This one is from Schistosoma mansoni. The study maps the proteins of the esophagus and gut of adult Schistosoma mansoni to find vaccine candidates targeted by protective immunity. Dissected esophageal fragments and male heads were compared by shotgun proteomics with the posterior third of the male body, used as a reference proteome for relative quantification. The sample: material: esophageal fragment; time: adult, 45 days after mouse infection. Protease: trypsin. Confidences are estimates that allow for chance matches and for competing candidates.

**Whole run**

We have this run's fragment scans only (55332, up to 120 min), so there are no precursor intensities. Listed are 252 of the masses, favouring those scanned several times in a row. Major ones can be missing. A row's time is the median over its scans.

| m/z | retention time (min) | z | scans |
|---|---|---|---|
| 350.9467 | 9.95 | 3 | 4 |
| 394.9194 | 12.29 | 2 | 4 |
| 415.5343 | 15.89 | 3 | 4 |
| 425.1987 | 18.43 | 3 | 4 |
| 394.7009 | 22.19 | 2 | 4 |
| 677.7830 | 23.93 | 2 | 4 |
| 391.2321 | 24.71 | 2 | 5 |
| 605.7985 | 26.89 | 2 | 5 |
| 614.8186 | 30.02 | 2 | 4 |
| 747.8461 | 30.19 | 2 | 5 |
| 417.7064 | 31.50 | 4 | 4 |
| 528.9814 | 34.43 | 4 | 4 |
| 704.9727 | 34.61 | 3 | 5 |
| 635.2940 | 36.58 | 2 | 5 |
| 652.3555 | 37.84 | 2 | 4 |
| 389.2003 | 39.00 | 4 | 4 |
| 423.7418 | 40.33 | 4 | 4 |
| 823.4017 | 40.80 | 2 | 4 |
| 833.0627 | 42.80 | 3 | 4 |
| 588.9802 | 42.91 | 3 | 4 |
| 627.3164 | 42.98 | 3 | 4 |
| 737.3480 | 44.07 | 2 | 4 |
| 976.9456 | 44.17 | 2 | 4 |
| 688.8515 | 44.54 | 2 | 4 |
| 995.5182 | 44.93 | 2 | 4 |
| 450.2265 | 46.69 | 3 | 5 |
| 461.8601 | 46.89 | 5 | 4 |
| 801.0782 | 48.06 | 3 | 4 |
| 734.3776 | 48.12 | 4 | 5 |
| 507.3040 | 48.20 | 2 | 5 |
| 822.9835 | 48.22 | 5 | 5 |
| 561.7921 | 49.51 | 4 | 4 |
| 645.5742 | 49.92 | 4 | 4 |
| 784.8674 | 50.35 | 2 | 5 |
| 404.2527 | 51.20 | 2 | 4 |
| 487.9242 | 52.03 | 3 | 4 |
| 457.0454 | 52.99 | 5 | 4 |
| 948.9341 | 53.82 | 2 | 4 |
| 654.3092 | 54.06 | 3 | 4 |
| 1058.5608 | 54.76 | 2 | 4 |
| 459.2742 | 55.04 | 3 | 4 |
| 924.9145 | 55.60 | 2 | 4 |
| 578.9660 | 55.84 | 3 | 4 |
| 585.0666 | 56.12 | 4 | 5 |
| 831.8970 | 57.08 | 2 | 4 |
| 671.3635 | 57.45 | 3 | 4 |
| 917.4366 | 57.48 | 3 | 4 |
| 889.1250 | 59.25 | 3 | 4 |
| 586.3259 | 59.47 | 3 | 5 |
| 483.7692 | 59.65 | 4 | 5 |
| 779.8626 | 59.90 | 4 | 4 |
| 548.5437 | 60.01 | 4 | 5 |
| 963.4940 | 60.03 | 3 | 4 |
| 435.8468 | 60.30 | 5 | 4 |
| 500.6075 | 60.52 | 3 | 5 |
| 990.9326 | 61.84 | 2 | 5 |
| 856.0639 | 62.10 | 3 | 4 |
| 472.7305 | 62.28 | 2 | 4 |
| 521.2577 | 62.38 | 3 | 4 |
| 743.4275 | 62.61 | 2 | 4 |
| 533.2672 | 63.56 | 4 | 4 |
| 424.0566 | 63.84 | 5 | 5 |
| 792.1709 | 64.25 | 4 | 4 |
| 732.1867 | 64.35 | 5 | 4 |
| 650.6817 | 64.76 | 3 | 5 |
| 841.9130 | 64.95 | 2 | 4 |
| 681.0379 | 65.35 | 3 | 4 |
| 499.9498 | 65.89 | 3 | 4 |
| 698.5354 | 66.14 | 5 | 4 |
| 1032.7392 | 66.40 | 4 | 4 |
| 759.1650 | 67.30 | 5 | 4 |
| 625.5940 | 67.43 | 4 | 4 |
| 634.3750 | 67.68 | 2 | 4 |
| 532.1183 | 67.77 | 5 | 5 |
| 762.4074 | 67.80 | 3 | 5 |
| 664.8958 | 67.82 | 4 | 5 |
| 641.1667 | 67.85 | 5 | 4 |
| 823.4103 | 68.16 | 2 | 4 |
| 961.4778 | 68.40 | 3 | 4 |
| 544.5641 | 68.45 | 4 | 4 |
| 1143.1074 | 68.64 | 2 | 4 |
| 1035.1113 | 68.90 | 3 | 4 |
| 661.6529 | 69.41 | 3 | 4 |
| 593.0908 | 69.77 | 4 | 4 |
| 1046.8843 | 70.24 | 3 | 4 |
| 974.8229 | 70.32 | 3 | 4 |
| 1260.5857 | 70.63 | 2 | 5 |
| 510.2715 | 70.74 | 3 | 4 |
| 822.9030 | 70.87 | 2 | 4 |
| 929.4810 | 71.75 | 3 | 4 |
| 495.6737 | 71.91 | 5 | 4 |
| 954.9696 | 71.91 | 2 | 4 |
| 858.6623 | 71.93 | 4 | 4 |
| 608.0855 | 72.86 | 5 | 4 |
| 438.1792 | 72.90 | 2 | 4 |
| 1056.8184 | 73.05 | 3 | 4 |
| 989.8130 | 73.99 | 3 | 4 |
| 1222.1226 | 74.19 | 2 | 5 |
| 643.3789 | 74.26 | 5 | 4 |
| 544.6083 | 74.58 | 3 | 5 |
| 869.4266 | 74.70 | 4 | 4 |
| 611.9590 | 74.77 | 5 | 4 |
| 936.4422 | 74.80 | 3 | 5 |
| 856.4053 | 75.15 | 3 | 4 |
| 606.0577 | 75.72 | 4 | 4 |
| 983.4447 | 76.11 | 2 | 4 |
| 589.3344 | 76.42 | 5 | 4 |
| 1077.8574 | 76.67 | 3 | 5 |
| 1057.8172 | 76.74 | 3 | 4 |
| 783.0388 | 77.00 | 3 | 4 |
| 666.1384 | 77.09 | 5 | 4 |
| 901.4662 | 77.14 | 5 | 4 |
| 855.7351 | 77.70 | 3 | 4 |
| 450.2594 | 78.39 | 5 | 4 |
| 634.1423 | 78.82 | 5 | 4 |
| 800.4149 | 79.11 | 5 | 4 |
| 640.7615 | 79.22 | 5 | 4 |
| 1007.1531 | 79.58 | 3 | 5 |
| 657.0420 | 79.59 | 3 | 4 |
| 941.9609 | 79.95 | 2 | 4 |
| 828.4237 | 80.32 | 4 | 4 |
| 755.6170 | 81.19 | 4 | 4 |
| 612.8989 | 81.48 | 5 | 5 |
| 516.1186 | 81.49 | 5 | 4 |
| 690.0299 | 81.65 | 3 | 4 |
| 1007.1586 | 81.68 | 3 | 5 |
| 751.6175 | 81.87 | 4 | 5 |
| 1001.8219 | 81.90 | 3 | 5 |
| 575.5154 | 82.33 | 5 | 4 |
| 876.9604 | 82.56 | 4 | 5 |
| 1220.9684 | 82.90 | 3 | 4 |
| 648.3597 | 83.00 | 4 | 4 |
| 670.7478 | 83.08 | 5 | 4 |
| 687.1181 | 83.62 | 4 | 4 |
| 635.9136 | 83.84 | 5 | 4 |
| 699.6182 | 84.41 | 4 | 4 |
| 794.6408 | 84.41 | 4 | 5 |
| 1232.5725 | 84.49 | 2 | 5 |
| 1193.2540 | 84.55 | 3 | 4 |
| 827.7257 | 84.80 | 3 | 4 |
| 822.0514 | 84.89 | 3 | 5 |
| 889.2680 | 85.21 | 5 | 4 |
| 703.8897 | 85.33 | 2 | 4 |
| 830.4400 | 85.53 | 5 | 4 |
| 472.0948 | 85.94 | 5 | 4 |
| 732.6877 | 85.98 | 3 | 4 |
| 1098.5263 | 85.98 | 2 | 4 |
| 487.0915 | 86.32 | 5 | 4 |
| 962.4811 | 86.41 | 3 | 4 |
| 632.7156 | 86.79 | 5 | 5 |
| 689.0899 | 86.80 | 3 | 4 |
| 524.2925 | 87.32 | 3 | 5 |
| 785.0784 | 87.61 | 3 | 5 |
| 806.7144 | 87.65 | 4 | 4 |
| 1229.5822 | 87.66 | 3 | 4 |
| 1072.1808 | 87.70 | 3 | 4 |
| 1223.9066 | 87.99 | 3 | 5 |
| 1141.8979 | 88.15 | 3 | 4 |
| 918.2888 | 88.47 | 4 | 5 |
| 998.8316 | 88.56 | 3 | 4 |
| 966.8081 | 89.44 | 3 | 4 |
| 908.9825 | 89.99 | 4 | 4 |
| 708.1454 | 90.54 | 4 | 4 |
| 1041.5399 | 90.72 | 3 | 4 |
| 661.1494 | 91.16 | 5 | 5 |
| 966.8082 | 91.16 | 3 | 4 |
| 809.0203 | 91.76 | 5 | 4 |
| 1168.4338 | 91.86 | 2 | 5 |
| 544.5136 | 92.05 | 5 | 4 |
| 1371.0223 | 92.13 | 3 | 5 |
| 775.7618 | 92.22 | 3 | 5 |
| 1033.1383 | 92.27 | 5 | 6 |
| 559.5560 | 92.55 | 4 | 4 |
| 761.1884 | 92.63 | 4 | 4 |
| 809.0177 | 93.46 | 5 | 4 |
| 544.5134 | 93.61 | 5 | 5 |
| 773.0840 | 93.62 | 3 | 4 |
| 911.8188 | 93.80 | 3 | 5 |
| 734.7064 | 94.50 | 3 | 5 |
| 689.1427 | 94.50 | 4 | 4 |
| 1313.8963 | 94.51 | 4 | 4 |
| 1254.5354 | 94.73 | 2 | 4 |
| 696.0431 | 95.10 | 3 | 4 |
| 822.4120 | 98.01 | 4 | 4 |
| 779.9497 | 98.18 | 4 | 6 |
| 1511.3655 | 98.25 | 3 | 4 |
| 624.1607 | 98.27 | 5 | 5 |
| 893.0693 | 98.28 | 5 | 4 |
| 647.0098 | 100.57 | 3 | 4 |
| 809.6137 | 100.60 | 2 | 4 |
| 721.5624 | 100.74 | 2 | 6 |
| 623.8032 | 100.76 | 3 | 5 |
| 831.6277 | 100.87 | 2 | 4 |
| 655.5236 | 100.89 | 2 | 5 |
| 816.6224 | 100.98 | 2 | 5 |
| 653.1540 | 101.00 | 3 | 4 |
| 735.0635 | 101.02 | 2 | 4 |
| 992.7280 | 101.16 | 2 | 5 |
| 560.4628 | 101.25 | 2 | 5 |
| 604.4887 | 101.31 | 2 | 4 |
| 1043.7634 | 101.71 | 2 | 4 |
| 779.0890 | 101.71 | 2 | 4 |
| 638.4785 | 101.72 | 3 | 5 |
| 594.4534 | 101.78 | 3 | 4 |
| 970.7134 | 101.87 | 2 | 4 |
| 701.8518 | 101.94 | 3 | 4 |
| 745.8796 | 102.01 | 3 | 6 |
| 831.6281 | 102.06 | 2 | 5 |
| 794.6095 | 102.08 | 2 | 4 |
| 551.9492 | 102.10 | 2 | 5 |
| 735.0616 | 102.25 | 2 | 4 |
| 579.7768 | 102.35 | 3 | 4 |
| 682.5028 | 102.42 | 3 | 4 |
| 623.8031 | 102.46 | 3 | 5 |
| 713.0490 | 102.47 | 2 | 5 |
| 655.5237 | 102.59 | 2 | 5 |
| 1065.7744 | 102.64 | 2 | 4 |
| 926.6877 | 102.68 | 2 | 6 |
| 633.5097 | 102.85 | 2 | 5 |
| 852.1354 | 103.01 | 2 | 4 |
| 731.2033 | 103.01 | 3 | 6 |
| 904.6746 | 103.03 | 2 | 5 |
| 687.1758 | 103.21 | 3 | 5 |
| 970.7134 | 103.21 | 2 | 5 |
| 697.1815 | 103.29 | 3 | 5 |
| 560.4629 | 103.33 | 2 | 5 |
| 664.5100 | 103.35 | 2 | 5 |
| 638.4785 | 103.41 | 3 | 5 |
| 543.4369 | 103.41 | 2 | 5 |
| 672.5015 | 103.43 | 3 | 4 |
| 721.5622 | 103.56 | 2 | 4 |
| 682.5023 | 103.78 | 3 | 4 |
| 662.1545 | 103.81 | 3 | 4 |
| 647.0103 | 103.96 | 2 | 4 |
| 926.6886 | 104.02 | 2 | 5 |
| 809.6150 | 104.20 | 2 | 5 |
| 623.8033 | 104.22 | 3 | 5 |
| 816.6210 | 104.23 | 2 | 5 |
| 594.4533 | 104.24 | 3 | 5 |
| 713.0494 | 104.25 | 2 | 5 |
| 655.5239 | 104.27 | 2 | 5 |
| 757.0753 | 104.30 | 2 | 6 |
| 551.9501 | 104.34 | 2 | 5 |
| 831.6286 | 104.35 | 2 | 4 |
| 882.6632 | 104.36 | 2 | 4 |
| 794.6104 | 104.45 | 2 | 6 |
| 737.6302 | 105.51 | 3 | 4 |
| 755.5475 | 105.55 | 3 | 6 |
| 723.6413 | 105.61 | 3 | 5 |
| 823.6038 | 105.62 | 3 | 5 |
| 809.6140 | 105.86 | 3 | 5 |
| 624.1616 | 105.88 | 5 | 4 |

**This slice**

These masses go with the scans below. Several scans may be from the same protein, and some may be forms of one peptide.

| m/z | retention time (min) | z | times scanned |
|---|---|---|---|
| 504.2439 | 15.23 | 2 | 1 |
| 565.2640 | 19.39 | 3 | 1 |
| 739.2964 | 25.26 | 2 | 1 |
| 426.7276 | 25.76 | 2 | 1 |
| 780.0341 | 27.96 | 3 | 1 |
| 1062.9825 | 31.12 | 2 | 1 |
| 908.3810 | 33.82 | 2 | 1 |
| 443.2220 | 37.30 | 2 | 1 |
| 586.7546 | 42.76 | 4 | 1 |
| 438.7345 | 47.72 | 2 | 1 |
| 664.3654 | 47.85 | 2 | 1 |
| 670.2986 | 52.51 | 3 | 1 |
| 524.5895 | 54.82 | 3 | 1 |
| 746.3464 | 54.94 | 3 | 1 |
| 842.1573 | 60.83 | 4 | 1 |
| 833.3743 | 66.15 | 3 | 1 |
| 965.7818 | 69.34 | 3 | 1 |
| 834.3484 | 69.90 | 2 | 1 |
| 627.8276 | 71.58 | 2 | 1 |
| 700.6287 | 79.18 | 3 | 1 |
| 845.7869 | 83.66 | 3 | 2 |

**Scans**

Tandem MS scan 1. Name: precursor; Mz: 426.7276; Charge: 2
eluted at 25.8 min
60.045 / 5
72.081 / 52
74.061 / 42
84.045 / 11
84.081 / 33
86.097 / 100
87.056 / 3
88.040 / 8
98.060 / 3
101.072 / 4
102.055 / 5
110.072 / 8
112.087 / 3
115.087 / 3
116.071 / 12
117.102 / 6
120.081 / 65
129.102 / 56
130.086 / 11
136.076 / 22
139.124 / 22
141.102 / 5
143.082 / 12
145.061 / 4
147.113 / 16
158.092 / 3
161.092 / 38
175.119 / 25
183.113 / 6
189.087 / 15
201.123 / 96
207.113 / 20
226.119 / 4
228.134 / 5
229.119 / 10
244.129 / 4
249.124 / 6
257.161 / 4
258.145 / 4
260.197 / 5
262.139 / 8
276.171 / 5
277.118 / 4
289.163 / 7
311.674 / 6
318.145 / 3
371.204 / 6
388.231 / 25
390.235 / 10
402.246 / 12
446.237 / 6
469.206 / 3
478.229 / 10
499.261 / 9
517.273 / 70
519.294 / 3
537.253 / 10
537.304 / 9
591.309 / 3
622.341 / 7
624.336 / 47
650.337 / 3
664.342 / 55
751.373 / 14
Fragment annotation: immonium L/I 86.097, a(2) 201.123, immonium F 120.081, y(1)-H2O 129.102, y(5) 624.336, immonium K-NH3 84.081, y(1) 147.113, y(1)-NH3 130.086, b(2) 229.119, y(3) 390.235, int. SFKD 478.229, y(4) 537.304, y(2) 262.139, a(1) 88.040, immonium S 60.045, y(2)-H2O 244.129, b(5) 591.309, y(4)-H2O 519.294
Match: DLSFKDK
Match confidence: 99%
Could also be: none
From: Putative four and A half lim domains (A0A3Q0KNU4)
Likely interfering peptide: TSFENVR, charge 2, m/z 426.71; its peaks: y(1) 175.119, b(2) 189.087, y(3) 388.231, y(4) 517.273, y(5) 664.342, y(6) 751.373

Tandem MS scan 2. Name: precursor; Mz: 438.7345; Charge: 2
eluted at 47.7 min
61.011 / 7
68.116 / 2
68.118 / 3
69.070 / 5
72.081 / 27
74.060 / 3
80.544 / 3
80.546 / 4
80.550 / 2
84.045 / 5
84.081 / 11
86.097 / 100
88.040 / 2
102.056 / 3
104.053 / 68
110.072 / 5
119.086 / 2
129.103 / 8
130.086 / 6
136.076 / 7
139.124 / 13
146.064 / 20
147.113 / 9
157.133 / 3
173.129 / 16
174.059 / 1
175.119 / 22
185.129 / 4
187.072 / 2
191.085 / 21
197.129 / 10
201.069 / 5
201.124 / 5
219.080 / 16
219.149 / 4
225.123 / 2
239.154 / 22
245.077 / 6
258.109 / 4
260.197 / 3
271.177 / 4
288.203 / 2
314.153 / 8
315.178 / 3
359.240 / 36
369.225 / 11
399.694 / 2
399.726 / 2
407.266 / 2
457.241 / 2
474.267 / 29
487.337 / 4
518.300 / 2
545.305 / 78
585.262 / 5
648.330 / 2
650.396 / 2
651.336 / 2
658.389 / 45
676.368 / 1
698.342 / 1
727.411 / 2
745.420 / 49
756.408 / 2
Fragment annotation: immonium L/I 86.097, y(5) 545.305, immonium M 104.053, y(7) 745.420, y(6) 658.389, y(3) 359.240, y(4) 474.267, y(1) 175.119, a(2) 191.085, int. SI-CO 173.129, b(2) 219.080, b(3)-H2O 314.153, b(2)-H2O 201.069, int. SI 201.124, y(2)-NH3 271.177, int. IA 185.129, int. ADA 258.109, int. IA-CO 157.133, y(7)-H2O 727.411, y(2) 288.203, int. AD 187.072, immonium D 88.040, y(4)-NH3 457.241
Match: MSIADALR
Match confidence: 99%
Could also be: none
From: cAMP-dependent protein kinase type II regulatory subunit (G4LV34)

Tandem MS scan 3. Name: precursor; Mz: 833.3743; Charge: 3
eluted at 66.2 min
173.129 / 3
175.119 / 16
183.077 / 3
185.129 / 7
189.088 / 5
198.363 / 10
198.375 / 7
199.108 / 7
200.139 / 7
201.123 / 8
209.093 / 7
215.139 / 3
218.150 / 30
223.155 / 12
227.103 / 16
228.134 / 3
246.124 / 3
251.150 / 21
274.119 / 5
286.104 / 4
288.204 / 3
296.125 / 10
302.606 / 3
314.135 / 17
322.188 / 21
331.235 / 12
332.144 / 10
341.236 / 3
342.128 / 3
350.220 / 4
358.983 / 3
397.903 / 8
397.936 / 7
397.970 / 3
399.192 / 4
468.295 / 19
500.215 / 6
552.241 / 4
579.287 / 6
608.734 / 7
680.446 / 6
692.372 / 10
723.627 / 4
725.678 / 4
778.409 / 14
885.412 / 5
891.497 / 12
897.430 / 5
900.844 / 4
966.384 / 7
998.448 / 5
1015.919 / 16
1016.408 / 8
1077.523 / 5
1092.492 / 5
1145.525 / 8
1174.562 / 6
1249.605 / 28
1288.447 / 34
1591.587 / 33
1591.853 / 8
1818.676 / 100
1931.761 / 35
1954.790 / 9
Fragment annotation: none made
Match: not identified

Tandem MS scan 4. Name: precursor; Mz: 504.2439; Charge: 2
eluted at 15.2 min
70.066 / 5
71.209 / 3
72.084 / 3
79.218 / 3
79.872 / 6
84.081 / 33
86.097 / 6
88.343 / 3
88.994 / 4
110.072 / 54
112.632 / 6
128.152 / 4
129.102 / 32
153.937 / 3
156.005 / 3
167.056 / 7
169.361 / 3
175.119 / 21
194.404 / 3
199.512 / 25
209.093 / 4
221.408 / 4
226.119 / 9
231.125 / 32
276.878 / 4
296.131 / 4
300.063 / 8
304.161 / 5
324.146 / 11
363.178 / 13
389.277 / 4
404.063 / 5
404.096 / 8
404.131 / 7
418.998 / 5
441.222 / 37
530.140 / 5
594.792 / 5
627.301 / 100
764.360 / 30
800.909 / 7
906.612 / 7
Fragment annotation: y(4) 627.301, immonium H 110.072, y(3) 441.222, immonium K-NH3 84.081, y(5) 764.360, y(1) 175.119, b(3)-H2O 363.178, int. HW 324.146, b(2)-H2O 226.119, y(2) 304.161
Match: DKHWHER
Match confidence: 99%
Could also be: none
From: Putative four and A half lim domains (A0A3Q0KNU4)

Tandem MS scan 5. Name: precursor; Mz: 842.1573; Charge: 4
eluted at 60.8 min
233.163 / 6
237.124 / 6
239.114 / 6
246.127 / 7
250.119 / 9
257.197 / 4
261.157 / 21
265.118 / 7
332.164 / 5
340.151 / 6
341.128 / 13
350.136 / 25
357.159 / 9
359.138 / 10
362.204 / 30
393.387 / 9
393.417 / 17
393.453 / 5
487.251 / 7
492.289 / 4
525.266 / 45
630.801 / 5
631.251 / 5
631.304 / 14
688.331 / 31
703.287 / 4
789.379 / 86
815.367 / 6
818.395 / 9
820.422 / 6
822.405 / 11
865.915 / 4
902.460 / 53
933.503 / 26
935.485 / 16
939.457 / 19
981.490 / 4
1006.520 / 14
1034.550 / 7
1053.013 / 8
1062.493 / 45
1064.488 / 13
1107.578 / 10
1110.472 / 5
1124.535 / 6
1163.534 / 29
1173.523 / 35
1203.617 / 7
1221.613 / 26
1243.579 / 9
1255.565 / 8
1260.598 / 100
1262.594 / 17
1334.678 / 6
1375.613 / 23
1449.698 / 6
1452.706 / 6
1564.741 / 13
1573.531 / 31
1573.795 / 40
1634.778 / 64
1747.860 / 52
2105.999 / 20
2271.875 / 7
Fragment annotation: none made
Match: none found
Part of the spectrum fits: KKDFETAITHYDNAIELDPTC[Carbamidomethyl]ITYYTNK, charge 4, m/z 841.91; its peaks: b(2) 257.197, y(2) 261.157, y(3) 362.204, y(4) 525.266, y(5) 688.331, y(6) 789.379, b(7) 820.422, y(7) 902.460, b(8) 933.503, b(9) 1034.550, y(8) 1062.493, y(9) 1163.534, y(10) 1260.598, b(11) 1334.678, y(11) 1375.613, b(12) 1449.698, b(14) 1634.778, b(15) 1747.860

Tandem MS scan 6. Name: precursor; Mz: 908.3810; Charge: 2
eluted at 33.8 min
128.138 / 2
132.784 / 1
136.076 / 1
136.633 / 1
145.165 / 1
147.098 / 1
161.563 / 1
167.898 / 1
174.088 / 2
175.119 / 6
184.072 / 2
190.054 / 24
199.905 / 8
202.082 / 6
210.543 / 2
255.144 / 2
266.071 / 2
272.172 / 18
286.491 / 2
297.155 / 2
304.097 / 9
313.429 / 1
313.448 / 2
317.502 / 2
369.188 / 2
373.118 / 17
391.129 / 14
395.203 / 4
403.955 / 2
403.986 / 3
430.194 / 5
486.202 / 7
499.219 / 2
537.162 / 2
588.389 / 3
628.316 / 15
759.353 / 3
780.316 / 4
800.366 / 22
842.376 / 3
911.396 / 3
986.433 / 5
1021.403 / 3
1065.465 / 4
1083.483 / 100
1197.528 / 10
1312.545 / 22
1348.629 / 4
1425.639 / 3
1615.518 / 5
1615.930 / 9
Fragment annotation: y(10) 1083.483, b(1) 190.054, y(7) 800.366, y(12) 1312.545, y(2) 272.172, b(3)-H2O 373.118, y(5) 628.316, b(3) 391.129, y(11) 1197.528, b(2) 304.097, b(4)-H2O 486.202, int. NS 202.082, y(1) 175.119, y(9) 986.433, int. NSLD 430.194, y(10)-H2O 1065.465, y(13) 1425.639, y(8)-H2O 911.396, y(3)-NH3 369.188, int. NS-H2O 184.072, y(2)-NH3 255.144, int. NS-CO 174.088
Match: [Acetyl]-M[Oxidation]NSLDNPGEGDQNNPR
Match confidence: 99%
Could also be: none
From: Guanine nucleotide-binding protein subunit gamma (G4VPE9)

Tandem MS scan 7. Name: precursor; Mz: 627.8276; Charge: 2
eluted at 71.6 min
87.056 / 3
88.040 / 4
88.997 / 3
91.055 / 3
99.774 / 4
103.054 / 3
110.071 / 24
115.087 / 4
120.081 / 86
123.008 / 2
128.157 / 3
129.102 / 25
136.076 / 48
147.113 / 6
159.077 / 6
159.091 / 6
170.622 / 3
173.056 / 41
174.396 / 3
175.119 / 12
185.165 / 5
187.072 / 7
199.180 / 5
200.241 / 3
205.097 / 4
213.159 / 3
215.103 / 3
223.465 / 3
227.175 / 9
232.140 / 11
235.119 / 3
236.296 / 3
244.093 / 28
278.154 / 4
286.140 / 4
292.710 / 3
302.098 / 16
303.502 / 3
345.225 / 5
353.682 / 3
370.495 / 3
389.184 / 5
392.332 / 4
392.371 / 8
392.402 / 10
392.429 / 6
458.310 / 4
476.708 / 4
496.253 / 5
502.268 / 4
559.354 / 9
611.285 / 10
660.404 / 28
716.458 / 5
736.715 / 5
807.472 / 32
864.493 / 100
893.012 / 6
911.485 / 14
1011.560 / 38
Fragment annotation: y(8) 864.493, immonium F 120.081, b(2) 173.056, y(9) 1011.560, y(7) 807.472, y(6) 660.404, b(3) 244.093, y(1) 175.119, y(2) 232.140, y(5) 559.354, int. LL 227.175, int. LL-CO 199.180, y(3) 345.225, y(4) 458.310, a(1) 88.040, int. FG 205.097
Match: DGAFGFTTLLGR
Match confidence: 99%
Could also be: none
From: Neuropilin (Nrp) and tolloid (Tll)-like (A0A3Q0KQ84)

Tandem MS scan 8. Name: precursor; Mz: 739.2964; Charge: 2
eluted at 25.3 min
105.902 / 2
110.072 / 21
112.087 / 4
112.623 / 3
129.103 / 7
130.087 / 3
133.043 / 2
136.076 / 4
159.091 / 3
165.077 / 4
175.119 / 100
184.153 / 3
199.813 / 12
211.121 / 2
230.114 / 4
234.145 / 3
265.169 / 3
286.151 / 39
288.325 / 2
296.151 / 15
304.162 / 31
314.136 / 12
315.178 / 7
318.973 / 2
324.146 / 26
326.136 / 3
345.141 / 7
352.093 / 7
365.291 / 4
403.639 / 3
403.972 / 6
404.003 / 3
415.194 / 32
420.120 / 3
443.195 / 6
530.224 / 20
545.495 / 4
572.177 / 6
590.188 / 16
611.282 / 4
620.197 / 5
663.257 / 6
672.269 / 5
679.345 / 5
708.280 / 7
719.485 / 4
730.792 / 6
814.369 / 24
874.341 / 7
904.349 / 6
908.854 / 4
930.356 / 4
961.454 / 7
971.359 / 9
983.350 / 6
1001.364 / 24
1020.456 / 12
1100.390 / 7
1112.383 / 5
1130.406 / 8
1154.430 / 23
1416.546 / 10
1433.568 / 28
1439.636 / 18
Fragment annotation: b(2) 324.146, y(9) 1154.430, immonium H 110.072, b(4)-H2O 530.224, a(2) 296.151, y(1)-H2O 129.103, b(3)-H2O 443.195, parent-NH3++ 730.792, b(5) 663.257, y(7) 930.356, immonium W 159.091, y(1)-NH3 130.087, y(2) 234.145, immonium C(cam) 133.043
Match: HWHSDC[Carbamidomethyl]FNC[Carbamidomethyl]SK
Match confidence: 90%
Could also be: none
From: Putative four and A half lim domains (A0A3Q0KNU4)

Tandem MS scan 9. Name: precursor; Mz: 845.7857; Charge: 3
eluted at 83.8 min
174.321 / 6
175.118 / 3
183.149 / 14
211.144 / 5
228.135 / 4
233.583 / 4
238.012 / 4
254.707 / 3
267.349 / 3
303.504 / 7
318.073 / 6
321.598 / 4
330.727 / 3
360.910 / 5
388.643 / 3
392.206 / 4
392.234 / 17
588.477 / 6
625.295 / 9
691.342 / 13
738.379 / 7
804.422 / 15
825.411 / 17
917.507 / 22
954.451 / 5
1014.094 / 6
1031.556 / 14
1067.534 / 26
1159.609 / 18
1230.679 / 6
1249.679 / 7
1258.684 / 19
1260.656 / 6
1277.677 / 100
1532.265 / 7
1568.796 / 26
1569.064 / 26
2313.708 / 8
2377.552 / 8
Fragment annotation: y(11) 1277.677, y(9) 1067.534, b(7) 917.507, b(10) 1258.684, b(9) 1159.609, y(7) 825.411, b(6) 804.422, int. PI-CO 183.149, b(8) 1031.556, b(5) 691.342, y(5) 625.295, y(6) 738.379, a(10) 1230.679, y(11)-NH3 1260.656, y(8) 954.451, int. PI 211.144, int. LN 228.135, y(1) 175.118
Match: RLYEELLNQVPILESLSAYER
Match confidence: 99%
Could also be: none
From: cAMP-dependent protein kinase type II regulatory subunit (G4LV34)

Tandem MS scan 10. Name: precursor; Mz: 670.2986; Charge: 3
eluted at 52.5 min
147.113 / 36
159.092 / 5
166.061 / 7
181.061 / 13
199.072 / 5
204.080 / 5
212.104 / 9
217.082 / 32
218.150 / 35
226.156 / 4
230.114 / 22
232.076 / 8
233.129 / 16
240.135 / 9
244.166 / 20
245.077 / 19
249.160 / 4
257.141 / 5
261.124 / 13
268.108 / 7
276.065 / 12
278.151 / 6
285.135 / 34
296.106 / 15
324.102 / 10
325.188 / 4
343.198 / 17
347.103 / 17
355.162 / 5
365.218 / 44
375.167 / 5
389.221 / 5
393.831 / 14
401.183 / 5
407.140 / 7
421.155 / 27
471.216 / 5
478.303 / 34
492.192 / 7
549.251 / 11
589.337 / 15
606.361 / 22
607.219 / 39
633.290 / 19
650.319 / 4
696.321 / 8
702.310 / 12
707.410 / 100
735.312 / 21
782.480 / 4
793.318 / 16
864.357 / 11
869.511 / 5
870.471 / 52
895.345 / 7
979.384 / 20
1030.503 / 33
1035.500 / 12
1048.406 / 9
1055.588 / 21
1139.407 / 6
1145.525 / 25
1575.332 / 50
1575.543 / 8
Fragment annotation: y(6) 707.410, y(7) 870.471, y(3) 365.218, int. PYC[Carbamidomethyl]AD 607.219, y(1) 147.113, y(2) 218.150, y(4) 478.303, y(8) 1030.503, a(2) 217.082, int. PYC[Carbamidomethyl] 421.155, y(9) 1145.525, int. TQ 230.114, y(5) 606.361, b(8) 979.384, b(5) 633.290, b(2) 245.077, int. C[Carbamidomethyl]AD 347.103, int. TQL 343.198, b(6) 793.318, int. PY-CO 233.129, int. YC[Carbamidomethyl]-CO 296.106, y(5)-NH3 589.337, int. PY 261.124, int. DC[Carbamidomethyl] 276.065, int. KPYC[Carbamidomethyl] 549.251, b(7) 864.357, int. YC[Carbamidomethyl] 324.102, int. TQ-H2O 212.104, int. C[Carbamidomethyl]A 232.076, int. PYC[Carbamidomethyl]A 492.192, b(9) 1139.407, b(3)-H2O 355.162, int. KPY 389.221, int. C[Carbamidomethyl]A-CO 204.080, int. KP 226.156, int. TQL-H2O 325.188
Match: DEKPYC[Carbamidomethyl]ADC[Carbamidomethyl]YTQLFAK
Match confidence: 99%
Could also be: none
From: Putative four and A half lim domains (A0A3Q0KNU4)
Likely interfering peptide: FHWSPNITLPK, charge 2, m/z 670.36; its peaks: y(2) 244.166, b(2) 285.135, b(3) 471.216, y(7) 782.480, y(8) 869.511, y(9) 1055.588

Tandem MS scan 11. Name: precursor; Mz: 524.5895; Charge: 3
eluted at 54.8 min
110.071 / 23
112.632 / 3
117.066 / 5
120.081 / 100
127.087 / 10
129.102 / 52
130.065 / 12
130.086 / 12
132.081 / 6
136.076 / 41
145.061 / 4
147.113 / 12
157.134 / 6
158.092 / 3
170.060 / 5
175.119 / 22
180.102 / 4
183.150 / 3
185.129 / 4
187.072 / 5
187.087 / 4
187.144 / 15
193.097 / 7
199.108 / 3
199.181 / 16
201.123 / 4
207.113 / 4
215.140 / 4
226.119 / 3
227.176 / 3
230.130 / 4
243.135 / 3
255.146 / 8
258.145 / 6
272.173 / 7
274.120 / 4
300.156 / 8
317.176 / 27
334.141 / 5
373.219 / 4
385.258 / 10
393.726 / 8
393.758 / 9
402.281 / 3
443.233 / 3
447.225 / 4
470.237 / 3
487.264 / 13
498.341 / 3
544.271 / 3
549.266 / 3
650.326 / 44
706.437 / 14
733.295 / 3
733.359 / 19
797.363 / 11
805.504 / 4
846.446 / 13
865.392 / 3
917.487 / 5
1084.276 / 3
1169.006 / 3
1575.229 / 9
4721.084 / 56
Fragment annotation: immonium F 120.081, y(5) 650.326, immonium Y 136.076, y(1) 175.119, y(6)-CH4SO 733.359, y(7)-CH4SO 846.446, y(4) 487.264, y(6) 797.363, y(2)-NH3 255.146, int. GEL 300.156, y(2) 272.173, int. FGE 334.141, a(2) 117.066, y(8)-CH4SO 917.487, b(3)-H2O 274.120, b(2) 145.061, y(3) 373.219, int. FGEL 447.225, y(1)-NH3 158.092, y(4)-NH3 470.237
Match: GSFGELALM[Oxidation]YNTPR
Match confidence: 99%
Could also be: none
From: cAMP-dependent protein kinase type II regulatory subunit (G4LV34)
Likely interfering peptide: LIVWDGYTTNKVHAIPLR, charge 4, m/z 524.80; its peaks: b(2) 227.176, y(3) 385.258, y(4) 498.341, y(6) 706.437, y(7) 805.504

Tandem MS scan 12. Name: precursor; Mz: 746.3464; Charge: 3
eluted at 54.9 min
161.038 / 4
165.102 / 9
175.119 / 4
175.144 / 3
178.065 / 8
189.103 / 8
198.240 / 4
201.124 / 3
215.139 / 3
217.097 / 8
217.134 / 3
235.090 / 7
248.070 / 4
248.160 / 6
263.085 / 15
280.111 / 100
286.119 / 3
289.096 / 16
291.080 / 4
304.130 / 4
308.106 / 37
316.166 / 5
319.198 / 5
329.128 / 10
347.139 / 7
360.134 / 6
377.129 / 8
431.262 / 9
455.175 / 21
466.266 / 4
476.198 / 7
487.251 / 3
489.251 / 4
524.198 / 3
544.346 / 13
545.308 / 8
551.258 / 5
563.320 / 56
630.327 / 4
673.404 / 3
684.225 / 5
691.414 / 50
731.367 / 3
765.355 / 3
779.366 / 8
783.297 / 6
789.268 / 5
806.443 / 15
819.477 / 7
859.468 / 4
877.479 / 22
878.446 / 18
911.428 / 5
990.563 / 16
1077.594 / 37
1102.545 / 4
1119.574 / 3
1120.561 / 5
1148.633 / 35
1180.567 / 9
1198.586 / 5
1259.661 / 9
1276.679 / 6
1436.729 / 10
Fragment annotation: a(2) 280.111, y(5) 563.320, y(6) 691.414, y(10) 1077.594, b(2) 308.106, y(11) 1148.633, y(8) 877.479, b(3) 455.175, int. C[Carbamidomethyl]Q 289.096, y(9) 990.563, y(7) 806.443, y(13) 1436.729, int. C[Carbamidomethyl]SV-H2O 329.128, y(12)-NH3 1259.661, y(5)-H2O 545.308, int. C[Carbamidomethyl]SV 347.139, b(6)-H2O 783.297, int. C[Carbamidomethyl]QA 360.134, y(2) 248.160, y(12) 1276.679, y(3) 319.198, int. PFA 316.166, b(5)-H2O 684.225, y(4) 466.266, y(8)-H2O 859.468, int. C[Carbamidomethyl]S 248.070, int. SL 201.124, y(6)-H2O 673.404
Match: C[Carbamidomethyl]FFC[Carbamidomethyl]SVC[Carbamidomethyl]QASLADKPFATK
Match confidence: 99%
Could also be: none
From: Putative four and A half lim domains (A0A3Q0KNU4)

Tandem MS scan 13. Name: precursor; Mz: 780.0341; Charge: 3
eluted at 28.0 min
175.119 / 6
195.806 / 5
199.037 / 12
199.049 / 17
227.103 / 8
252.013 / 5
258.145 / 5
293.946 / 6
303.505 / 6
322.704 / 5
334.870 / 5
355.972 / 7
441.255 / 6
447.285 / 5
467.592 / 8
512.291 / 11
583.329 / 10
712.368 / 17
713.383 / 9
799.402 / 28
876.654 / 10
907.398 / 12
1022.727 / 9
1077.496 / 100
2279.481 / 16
Fragment annotation: b(10) 1077.496, b(8) 799.402, b(7) 712.368, y(8) 907.398, b(5) 512.291, b(6) 583.329, int. PE 227.103, b(4) 441.255, y(2)-H2O 258.145
Match: [Carbamidomethyl]-RAGVAAESYDPEKDDTSNVEK
Match confidence: 35%
Could also be: none
From: cAMP-dependent protein kinase type II regulatory subunit (G4LV34), if the peptide is right

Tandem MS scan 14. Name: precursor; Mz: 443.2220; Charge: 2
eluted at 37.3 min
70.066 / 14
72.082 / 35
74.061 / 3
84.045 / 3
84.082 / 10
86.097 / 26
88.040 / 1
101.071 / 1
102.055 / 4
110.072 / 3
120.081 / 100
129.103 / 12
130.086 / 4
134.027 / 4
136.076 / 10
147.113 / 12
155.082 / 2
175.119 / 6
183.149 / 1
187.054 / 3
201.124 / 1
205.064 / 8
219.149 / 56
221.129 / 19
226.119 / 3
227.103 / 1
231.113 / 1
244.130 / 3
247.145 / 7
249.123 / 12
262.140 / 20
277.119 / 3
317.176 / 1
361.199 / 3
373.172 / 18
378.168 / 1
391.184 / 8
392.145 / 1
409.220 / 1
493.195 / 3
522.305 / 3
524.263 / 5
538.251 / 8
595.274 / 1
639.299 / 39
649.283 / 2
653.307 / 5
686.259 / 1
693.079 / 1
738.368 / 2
Fragment annotation: immonium F 120.081, a(2) 219.149, y(5) 639.299, immonium V 72.082, y(2) 262.140, int. TF-CO 221.129, y(3)-H2O 373.172, int. TF 249.123, y(1) 147.113, y(1)-H2O 129.103, immonium K-NH3 84.082, y(4) 538.251, y(3) 391.184, b(2) 247.145, y(1)-NH3 130.086, immonium E 102.055, immonium E-H2O 84.045, y(2)-H2O 244.130, int. FE 277.119, immonium T 74.061, int. TFED 493.195, y(6) 738.368, int. VT 201.124, int. FED 392.145, int. TFE 378.168, int. TF-H2O 231.113, immonium D 88.040
Match: FVTFEDK
Match confidence: 99%
Could also be: none
From: Putative four and A half lim domains (A0A3Q0KNU4)

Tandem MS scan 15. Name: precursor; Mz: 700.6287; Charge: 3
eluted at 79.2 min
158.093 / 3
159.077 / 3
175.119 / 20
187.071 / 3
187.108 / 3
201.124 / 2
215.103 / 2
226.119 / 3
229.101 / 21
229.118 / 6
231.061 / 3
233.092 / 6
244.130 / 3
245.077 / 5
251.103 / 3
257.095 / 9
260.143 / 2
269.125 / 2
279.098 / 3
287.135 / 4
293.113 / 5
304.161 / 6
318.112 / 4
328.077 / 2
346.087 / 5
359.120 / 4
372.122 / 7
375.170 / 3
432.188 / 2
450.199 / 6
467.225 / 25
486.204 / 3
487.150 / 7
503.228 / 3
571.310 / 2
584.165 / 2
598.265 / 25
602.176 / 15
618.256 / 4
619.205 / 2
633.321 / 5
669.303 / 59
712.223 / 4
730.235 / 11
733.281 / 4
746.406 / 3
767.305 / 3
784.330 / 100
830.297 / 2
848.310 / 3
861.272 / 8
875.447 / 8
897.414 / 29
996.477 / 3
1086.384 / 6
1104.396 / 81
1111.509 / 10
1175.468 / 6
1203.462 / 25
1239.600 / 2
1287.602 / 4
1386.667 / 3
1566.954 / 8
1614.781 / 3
Fragment annotation: y(6) 784.330, b(9) 1104.396, y(5) 669.303, y(7) 897.414, y(4) 598.265, y(3) 467.225, b(10) 1203.462, a(2) 229.101, y(1) 175.119, b(5) 602.176, b(6) 730.235, y(9) 1111.509, b(2) 257.095, b(7) 861.272, b(3) 372.122, b(4) 487.150, a(10) 1175.468, y(2) 304.161, b(9)-H2O 1086.384, int. LD 229.118, y(3)-NH3 450.199, int. DDD 346.087, int. YE 293.113, y(2)-NH3 287.135, b(6)-H2O 712.223, int. DDQ 359.120, int. DAM 318.112, int. DD 231.061, int. DA-CO 159.077, y(8) 996.477, int. DQMK 503.228, y(1)-NH3 158.093, int. DV-CO 187.108, int. KD 244.130, int. MKD 375.170, y(6)-NH3 767.305, int. DA 187.071, int. LD-CO 201.124, int. MK 260.143, b(5)-H2O 584.165, int. DV 215.103, y(10) 1239.600
Match: C[Pyro-carbamidomethyl]LDDDQMKDVIDAMYER
Match confidence: 75%
Could also be: none
From: cAMP-dependent protein kinase type II regulatory subunit (G4LV34), if the peptide is right

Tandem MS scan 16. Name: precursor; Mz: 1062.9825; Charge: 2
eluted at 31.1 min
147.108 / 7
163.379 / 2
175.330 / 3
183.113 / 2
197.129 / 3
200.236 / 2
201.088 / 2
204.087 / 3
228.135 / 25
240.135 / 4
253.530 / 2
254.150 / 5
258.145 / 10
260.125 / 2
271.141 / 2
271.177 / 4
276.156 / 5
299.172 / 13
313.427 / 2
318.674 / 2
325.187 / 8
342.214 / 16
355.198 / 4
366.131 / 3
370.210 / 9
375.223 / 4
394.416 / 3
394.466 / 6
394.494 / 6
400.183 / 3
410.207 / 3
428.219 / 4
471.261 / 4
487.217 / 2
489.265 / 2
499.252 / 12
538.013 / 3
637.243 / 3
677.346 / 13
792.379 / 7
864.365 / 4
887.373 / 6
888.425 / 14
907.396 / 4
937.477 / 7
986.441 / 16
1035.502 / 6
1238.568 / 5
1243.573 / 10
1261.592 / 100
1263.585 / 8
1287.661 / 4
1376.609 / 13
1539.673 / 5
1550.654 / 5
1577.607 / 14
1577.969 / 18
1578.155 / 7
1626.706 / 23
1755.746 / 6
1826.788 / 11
Fragment annotation: y(11) 1261.592, b(3) 228.135, y(14) 1626.706, a(5) 342.214, b(4) 299.172, y(6) 677.346, y(12) 1376.609, b(6) 499.252, y(16) 1826.788, y(2)-H2O 258.145, y(11)-H2O 1243.573, b(5) 370.210, y(7) 792.379, y(15) 1755.746, y(9) 1035.502, y(2) 276.156, y(13) 1539.673, y(8) 907.396, b(9) 864.365, y(3) 375.223, a(4) 271.177, int. PEK 355.198, y(4)-H2O 471.261, int. SYD 366.131, int. AE 201.088, y(4) 489.265
Match: AGVAAESYDPEKDDTSNVEK
Match confidence: 99%
Could also be: none
From: cAMP-dependent protein kinase type II regulatory subunit (G4LV34)

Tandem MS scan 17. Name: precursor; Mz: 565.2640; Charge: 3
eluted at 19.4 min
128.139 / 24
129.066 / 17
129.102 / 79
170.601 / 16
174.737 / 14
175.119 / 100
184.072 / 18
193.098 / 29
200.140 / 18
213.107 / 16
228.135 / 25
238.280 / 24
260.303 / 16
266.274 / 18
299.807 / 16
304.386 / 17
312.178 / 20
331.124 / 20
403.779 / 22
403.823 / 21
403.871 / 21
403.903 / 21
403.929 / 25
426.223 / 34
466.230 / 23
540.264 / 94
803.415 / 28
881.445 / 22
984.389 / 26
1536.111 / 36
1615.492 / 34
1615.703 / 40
Fragment annotation: y(1) 175.119, y(4) 540.264, y(3) 426.223, y(7) 881.445, y(2) 312.178, b(2) 129.066
Match: GALNNDNNNNLNNHR
Match confidence: 90%
Could also be: none
From: RING-type domain-containing protein (A0A3Q0KRC0)

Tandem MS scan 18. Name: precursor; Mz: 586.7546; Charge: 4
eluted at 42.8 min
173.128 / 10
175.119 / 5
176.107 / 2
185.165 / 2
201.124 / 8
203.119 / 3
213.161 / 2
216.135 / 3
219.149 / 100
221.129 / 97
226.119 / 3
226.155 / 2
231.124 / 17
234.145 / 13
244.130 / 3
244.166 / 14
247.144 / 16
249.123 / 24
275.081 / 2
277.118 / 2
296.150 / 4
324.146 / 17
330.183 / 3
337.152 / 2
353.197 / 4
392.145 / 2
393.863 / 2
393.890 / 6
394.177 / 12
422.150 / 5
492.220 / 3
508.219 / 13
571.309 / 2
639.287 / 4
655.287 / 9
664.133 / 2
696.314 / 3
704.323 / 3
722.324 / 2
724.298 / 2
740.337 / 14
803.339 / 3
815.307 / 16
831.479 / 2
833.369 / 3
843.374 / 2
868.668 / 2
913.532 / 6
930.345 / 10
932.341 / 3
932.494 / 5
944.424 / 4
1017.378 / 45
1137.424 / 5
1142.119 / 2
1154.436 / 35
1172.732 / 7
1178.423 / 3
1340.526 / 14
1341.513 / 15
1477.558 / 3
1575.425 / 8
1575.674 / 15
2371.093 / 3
Compared with scan 8, this peptide measures about 866.41 Da heavier. The peaks in common include that scan's y(2), y(7) and y(9).
Fragment annotation: a(2) 219.149, int. TF-CO 221.129, y(8) 1017.378, y(9) 1154.436, int. TF 249.123, int. HW 324.146, b(2) 247.144, y(10) 1340.526, y(2) 234.145, y(4) 508.219, y(3) 394.177, y(7) 930.345, int. VT-CO 173.128, y(5) 655.287, int. VT 201.124, int. C[Carbamidomethyl]FN 422.150, int. HW-CO 296.150, int. DK 244.130, y(12)++ 803.339, y(2)-H2O 216.135, b(3)-H2O 330.183, int. FE 277.118, int. NC[Carbamidomethyl] 275.081, int. FED 392.145
Match: FVTFEDKHWHSDC[Carbamidomethyl]FNC[Carbamidomethyl]SK
Match confidence: 99%
Could also be: none
From: Putative four and A half lim domains (A0A3Q0KNU4)

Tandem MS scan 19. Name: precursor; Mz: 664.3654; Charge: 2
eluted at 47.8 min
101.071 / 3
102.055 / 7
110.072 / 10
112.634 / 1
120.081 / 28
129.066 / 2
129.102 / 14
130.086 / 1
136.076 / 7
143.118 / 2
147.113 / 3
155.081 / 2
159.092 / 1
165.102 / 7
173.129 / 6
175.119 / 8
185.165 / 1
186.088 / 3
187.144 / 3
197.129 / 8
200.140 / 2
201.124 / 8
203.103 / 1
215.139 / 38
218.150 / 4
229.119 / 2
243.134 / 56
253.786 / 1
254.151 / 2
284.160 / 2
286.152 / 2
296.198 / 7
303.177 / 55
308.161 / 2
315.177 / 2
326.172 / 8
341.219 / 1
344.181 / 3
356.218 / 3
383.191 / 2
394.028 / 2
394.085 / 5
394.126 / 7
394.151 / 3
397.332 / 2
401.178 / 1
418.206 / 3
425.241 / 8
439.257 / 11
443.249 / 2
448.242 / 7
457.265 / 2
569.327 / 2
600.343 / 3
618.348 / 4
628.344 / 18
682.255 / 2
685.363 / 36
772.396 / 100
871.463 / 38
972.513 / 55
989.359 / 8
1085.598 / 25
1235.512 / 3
Fragment annotation: y(7) 772.396, b(2) 243.134, y(2) 303.177, y(9) 972.513, y(8) 871.463, a(2) 215.139, y(6) 685.363, y(10) 1085.598, y(5) 628.344, b(4)-H2O 439.257, y(1) 175.119, int. TV 201.124, int. PID 326.172, immonium E 102.055, int. TV-CO 173.129, b(3) 356.218, y(3) 418.206, immonium Q 101.071, int. EIT 344.181, int. GPID 383.191, y(2)-NH3 286.152, b(4) 457.265, int. GP 155.081, int. EITV 443.249, int. ID 229.119, y(3)-NH3 401.178
Match: LEITVSGPIDQR
Match confidence: 99%
Could also be: none
From: 6-pyruvoyltetrahydropterin synthase (G4M0A6)

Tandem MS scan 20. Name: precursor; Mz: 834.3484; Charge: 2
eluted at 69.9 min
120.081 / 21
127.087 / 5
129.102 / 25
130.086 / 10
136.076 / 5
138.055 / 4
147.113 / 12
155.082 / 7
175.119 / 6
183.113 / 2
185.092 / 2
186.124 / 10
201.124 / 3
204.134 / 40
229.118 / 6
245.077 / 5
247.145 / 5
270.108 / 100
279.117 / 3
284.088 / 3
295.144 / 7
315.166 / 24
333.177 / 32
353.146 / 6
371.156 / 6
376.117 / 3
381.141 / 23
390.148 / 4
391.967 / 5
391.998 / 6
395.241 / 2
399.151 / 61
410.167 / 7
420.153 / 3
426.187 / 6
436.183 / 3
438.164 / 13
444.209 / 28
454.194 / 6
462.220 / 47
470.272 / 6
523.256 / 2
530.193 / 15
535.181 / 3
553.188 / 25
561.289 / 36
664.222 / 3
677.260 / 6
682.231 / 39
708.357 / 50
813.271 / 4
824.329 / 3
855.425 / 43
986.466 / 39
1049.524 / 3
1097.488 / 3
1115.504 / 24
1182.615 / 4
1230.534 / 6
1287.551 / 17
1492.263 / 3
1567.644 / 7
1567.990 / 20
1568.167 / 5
Fragment annotation: int. GDP 270.108, int. PGDE 399.151, y(6) 708.357, y(4) 462.220, y(7) 855.425, y(2) 204.134, b(7) 682.231, y(8) 986.466, y(5) 561.289, y(3) 333.177, y(4)-H2O 444.209, b(6) 553.188, y(1)-H2O 129.102, y(9) 1115.504, y(3)-H2O 315.166, b(4) 381.141, immonium F 120.081, y(11) 1287.551, int. PGDEM 530.193, b(5) 438.164, y(1) 147.113, y(2)-H2O 186.124, y(1)-NH3 130.086, int. PG 155.082, a(5) 410.167, int. FF 295.144, int. PGDEMF 677.260, int. VE 229.118, y(10) 1230.534, a(4) 353.146, int. MFF 426.187, int. PG-CO 127.087, int. DE 245.077, int. FV 247.145, b(8) 813.271, b(7)-H2O 664.222, int. MF 279.117, b(3) 284.088, int. DEM 376.117, y(9)-H2O 1097.488, b(5)-H2O 420.153, int. VE-CO 201.124, b(6)-H2O 535.181, int. FFVE 523.256
Match: [Gln->pyro-Glu]-QGDPGDEMFFVEEGK
Match confidence: 99%
Could also be: none
From: cAMP-dependent protein kinase type II regulatory subunit (G4LV34)

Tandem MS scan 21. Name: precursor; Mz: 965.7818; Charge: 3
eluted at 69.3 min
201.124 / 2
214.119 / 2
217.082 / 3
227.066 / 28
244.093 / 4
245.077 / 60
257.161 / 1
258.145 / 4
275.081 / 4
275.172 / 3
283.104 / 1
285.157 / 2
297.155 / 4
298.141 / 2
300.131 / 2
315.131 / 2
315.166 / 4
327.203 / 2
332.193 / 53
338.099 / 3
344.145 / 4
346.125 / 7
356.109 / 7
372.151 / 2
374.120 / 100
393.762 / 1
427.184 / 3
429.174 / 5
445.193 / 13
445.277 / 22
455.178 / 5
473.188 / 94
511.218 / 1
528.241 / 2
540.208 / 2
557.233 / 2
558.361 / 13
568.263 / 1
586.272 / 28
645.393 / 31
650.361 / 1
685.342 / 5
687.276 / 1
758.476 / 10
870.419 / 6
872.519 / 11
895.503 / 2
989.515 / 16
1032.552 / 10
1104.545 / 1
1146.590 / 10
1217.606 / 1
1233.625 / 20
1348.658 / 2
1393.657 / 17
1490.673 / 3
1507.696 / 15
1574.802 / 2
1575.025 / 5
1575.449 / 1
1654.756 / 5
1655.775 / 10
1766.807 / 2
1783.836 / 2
Fragment annotation: b(3) 374.120, b(4) 473.188, b(2) 245.077, y(3) 332.193, y(6) 645.393, b(5) 586.272, b(2)-H2O 227.066, y(4) 445.277, y(11) 1233.625, y(12) 1393.657, y(13) 1507.696, a(4) 445.193, y(5) 558.361, y(8) 872.519, y(10) 1146.590, y(9) 1032.552, y(7) 758.476, a(3) 346.125, b(3)-H2O 356.109, b(8) 870.419, b(4)-H2O 455.178, b(6) 685.342, int. NANE 429.174, y(14) 1654.756, int. DEV 344.145, y(3)-NH3 315.166, y(2)-NH3 258.145, int. NC[Carbamidomethyl] 275.081, int. NE 244.093, y(13)-NH3 1490.673, y(2) 275.172, a(2) 217.082, int. NEQ 372.151, int. IVN 327.203, int. LS 201.124, int. VNA 285.157, int. NAN 300.131, int. VN 214.119, int. ANE 315.131, b(5)-H2O 568.263, y(2)-H2O 257.161
Match: [Acetyl]-SDEVIVNANEQFNC[Carbamidomethyl]SNC[Carbamidomethyl]NLSLIGQK
Match confidence: 99%
Could also be: none
From: Putative four and A half lim domains (A0A3Q0KNU4)

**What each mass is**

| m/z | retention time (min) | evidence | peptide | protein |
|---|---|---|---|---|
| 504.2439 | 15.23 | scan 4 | DKHWHER | Putative four and A half lim domains (A0A3Q0KNU4) |
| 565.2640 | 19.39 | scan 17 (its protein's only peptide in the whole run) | GALNNDNNNNLNNHR | RING-type domain-containing protein (A0A3Q0KRC0) (rests on one peptide) |
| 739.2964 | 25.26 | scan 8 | HWHSDC[Carbamidomethyl]FNC[Carbamidomethyl]SK | Putative four and A half lim domains (A0A3Q0KNU4) |
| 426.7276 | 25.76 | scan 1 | DLSFKDK | Putative four and A half lim domains (A0A3Q0KNU4) |
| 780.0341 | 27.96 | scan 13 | [Carbamidomethyl]-RAGVAAESYDPEKDDTSNVEK (only a guess) | cAMP-dependent protein kinase type II regulatory subunit (G4LV34), if the peptide is right |
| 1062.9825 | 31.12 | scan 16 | AGVAAESYDPEKDDTSNVEK | cAMP-dependent protein kinase type II regulatory subunit (G4LV34) |
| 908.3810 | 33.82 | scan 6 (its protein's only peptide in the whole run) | [Acetyl]-M[Oxidation]NSLDNPGEGDQNNPR | Guanine nucleotide-binding protein subunit gamma (G4VPE9) (rests on one peptide) |
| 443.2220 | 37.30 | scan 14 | FVTFEDK | Putative four and A half lim domains (A0A3Q0KNU4) |
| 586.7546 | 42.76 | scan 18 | FVTFEDKHWHSDC[Carbamidomethyl]FNC[Carbamidomethyl]SK | Putative four and A half lim domains (A0A3Q0KNU4) |
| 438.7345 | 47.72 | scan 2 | MSIADALR | cAMP-dependent protein kinase type II regulatory subunit (G4LV34) |
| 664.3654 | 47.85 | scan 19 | LEITVSGPIDQR | 6-pyruvoyltetrahydropterin synthase (G4M0A6) |
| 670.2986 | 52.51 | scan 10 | DEKPYC[Carbamidomethyl]ADC[Carbamidomethyl]YTQLFAK | Putative four and A half lim domains (A0A3Q0KNU4) |
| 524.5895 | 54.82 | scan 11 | GSFGELALM[Oxidation]YNTPR | cAMP-dependent protein kinase type II regulatory subunit (G4LV34) |
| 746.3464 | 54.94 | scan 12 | C[Carbamidomethyl]FFC[Carbamidomethyl]SVC[Carbamidomethyl]QASLADKPFATK | Putative four and A half lim domains (A0A3Q0KNU4) |
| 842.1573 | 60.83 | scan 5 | unlabelled | - |
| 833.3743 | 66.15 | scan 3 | unlabelled | - |
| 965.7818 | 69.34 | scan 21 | [Acetyl]-SDEVIVNANEQFNC[Carbamidomethyl]SNC[Carbamidomethyl]NLSLIGQK | Putative four and A half lim domains (A0A3Q0KNU4) |
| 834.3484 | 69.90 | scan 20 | [Gln->pyro-Glu]-QGDPGDEMFFVEEGK | cAMP-dependent protein kinase type II regulatory subunit (G4LV34) |
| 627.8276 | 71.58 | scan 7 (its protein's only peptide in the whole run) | DGAFGFTTLLGR | Neuropilin (Nrp) and tolloid (Tll)-like (A0A3Q0KQ84) (rests on one peptide) |
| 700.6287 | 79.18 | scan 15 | C[Pyro-carbamidomethyl]LDDDQMKDVIDAMYER (uncertain) | cAMP-dependent protein kinase type II regulatory subunit (G4LV34), if the peptide is right |
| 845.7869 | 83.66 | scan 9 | RLYEELLNQVPILESLSAYER | cAMP-dependent protein kinase type II regulatory subunit (G4LV34) |

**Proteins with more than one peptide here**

- Scans 1, 4, 8, 10, 12, 14, 18 and 21: 8 peptides of Putative four and A half lim domains (A0A3Q0KNU4). These scans cover residues 2-26, 61-91, 212-227 and 244-261 of its 285 residues.
- Scans 2, 9, 11, 16 and 20: 5 peptides of cAMP-dependent protein kinase type II regulatory subunit (G4LV34). These scans cover residues 78-97, 184-197, 230-258 and 271-285 of its 378 residues. Scans 13 and 15 may belong here too.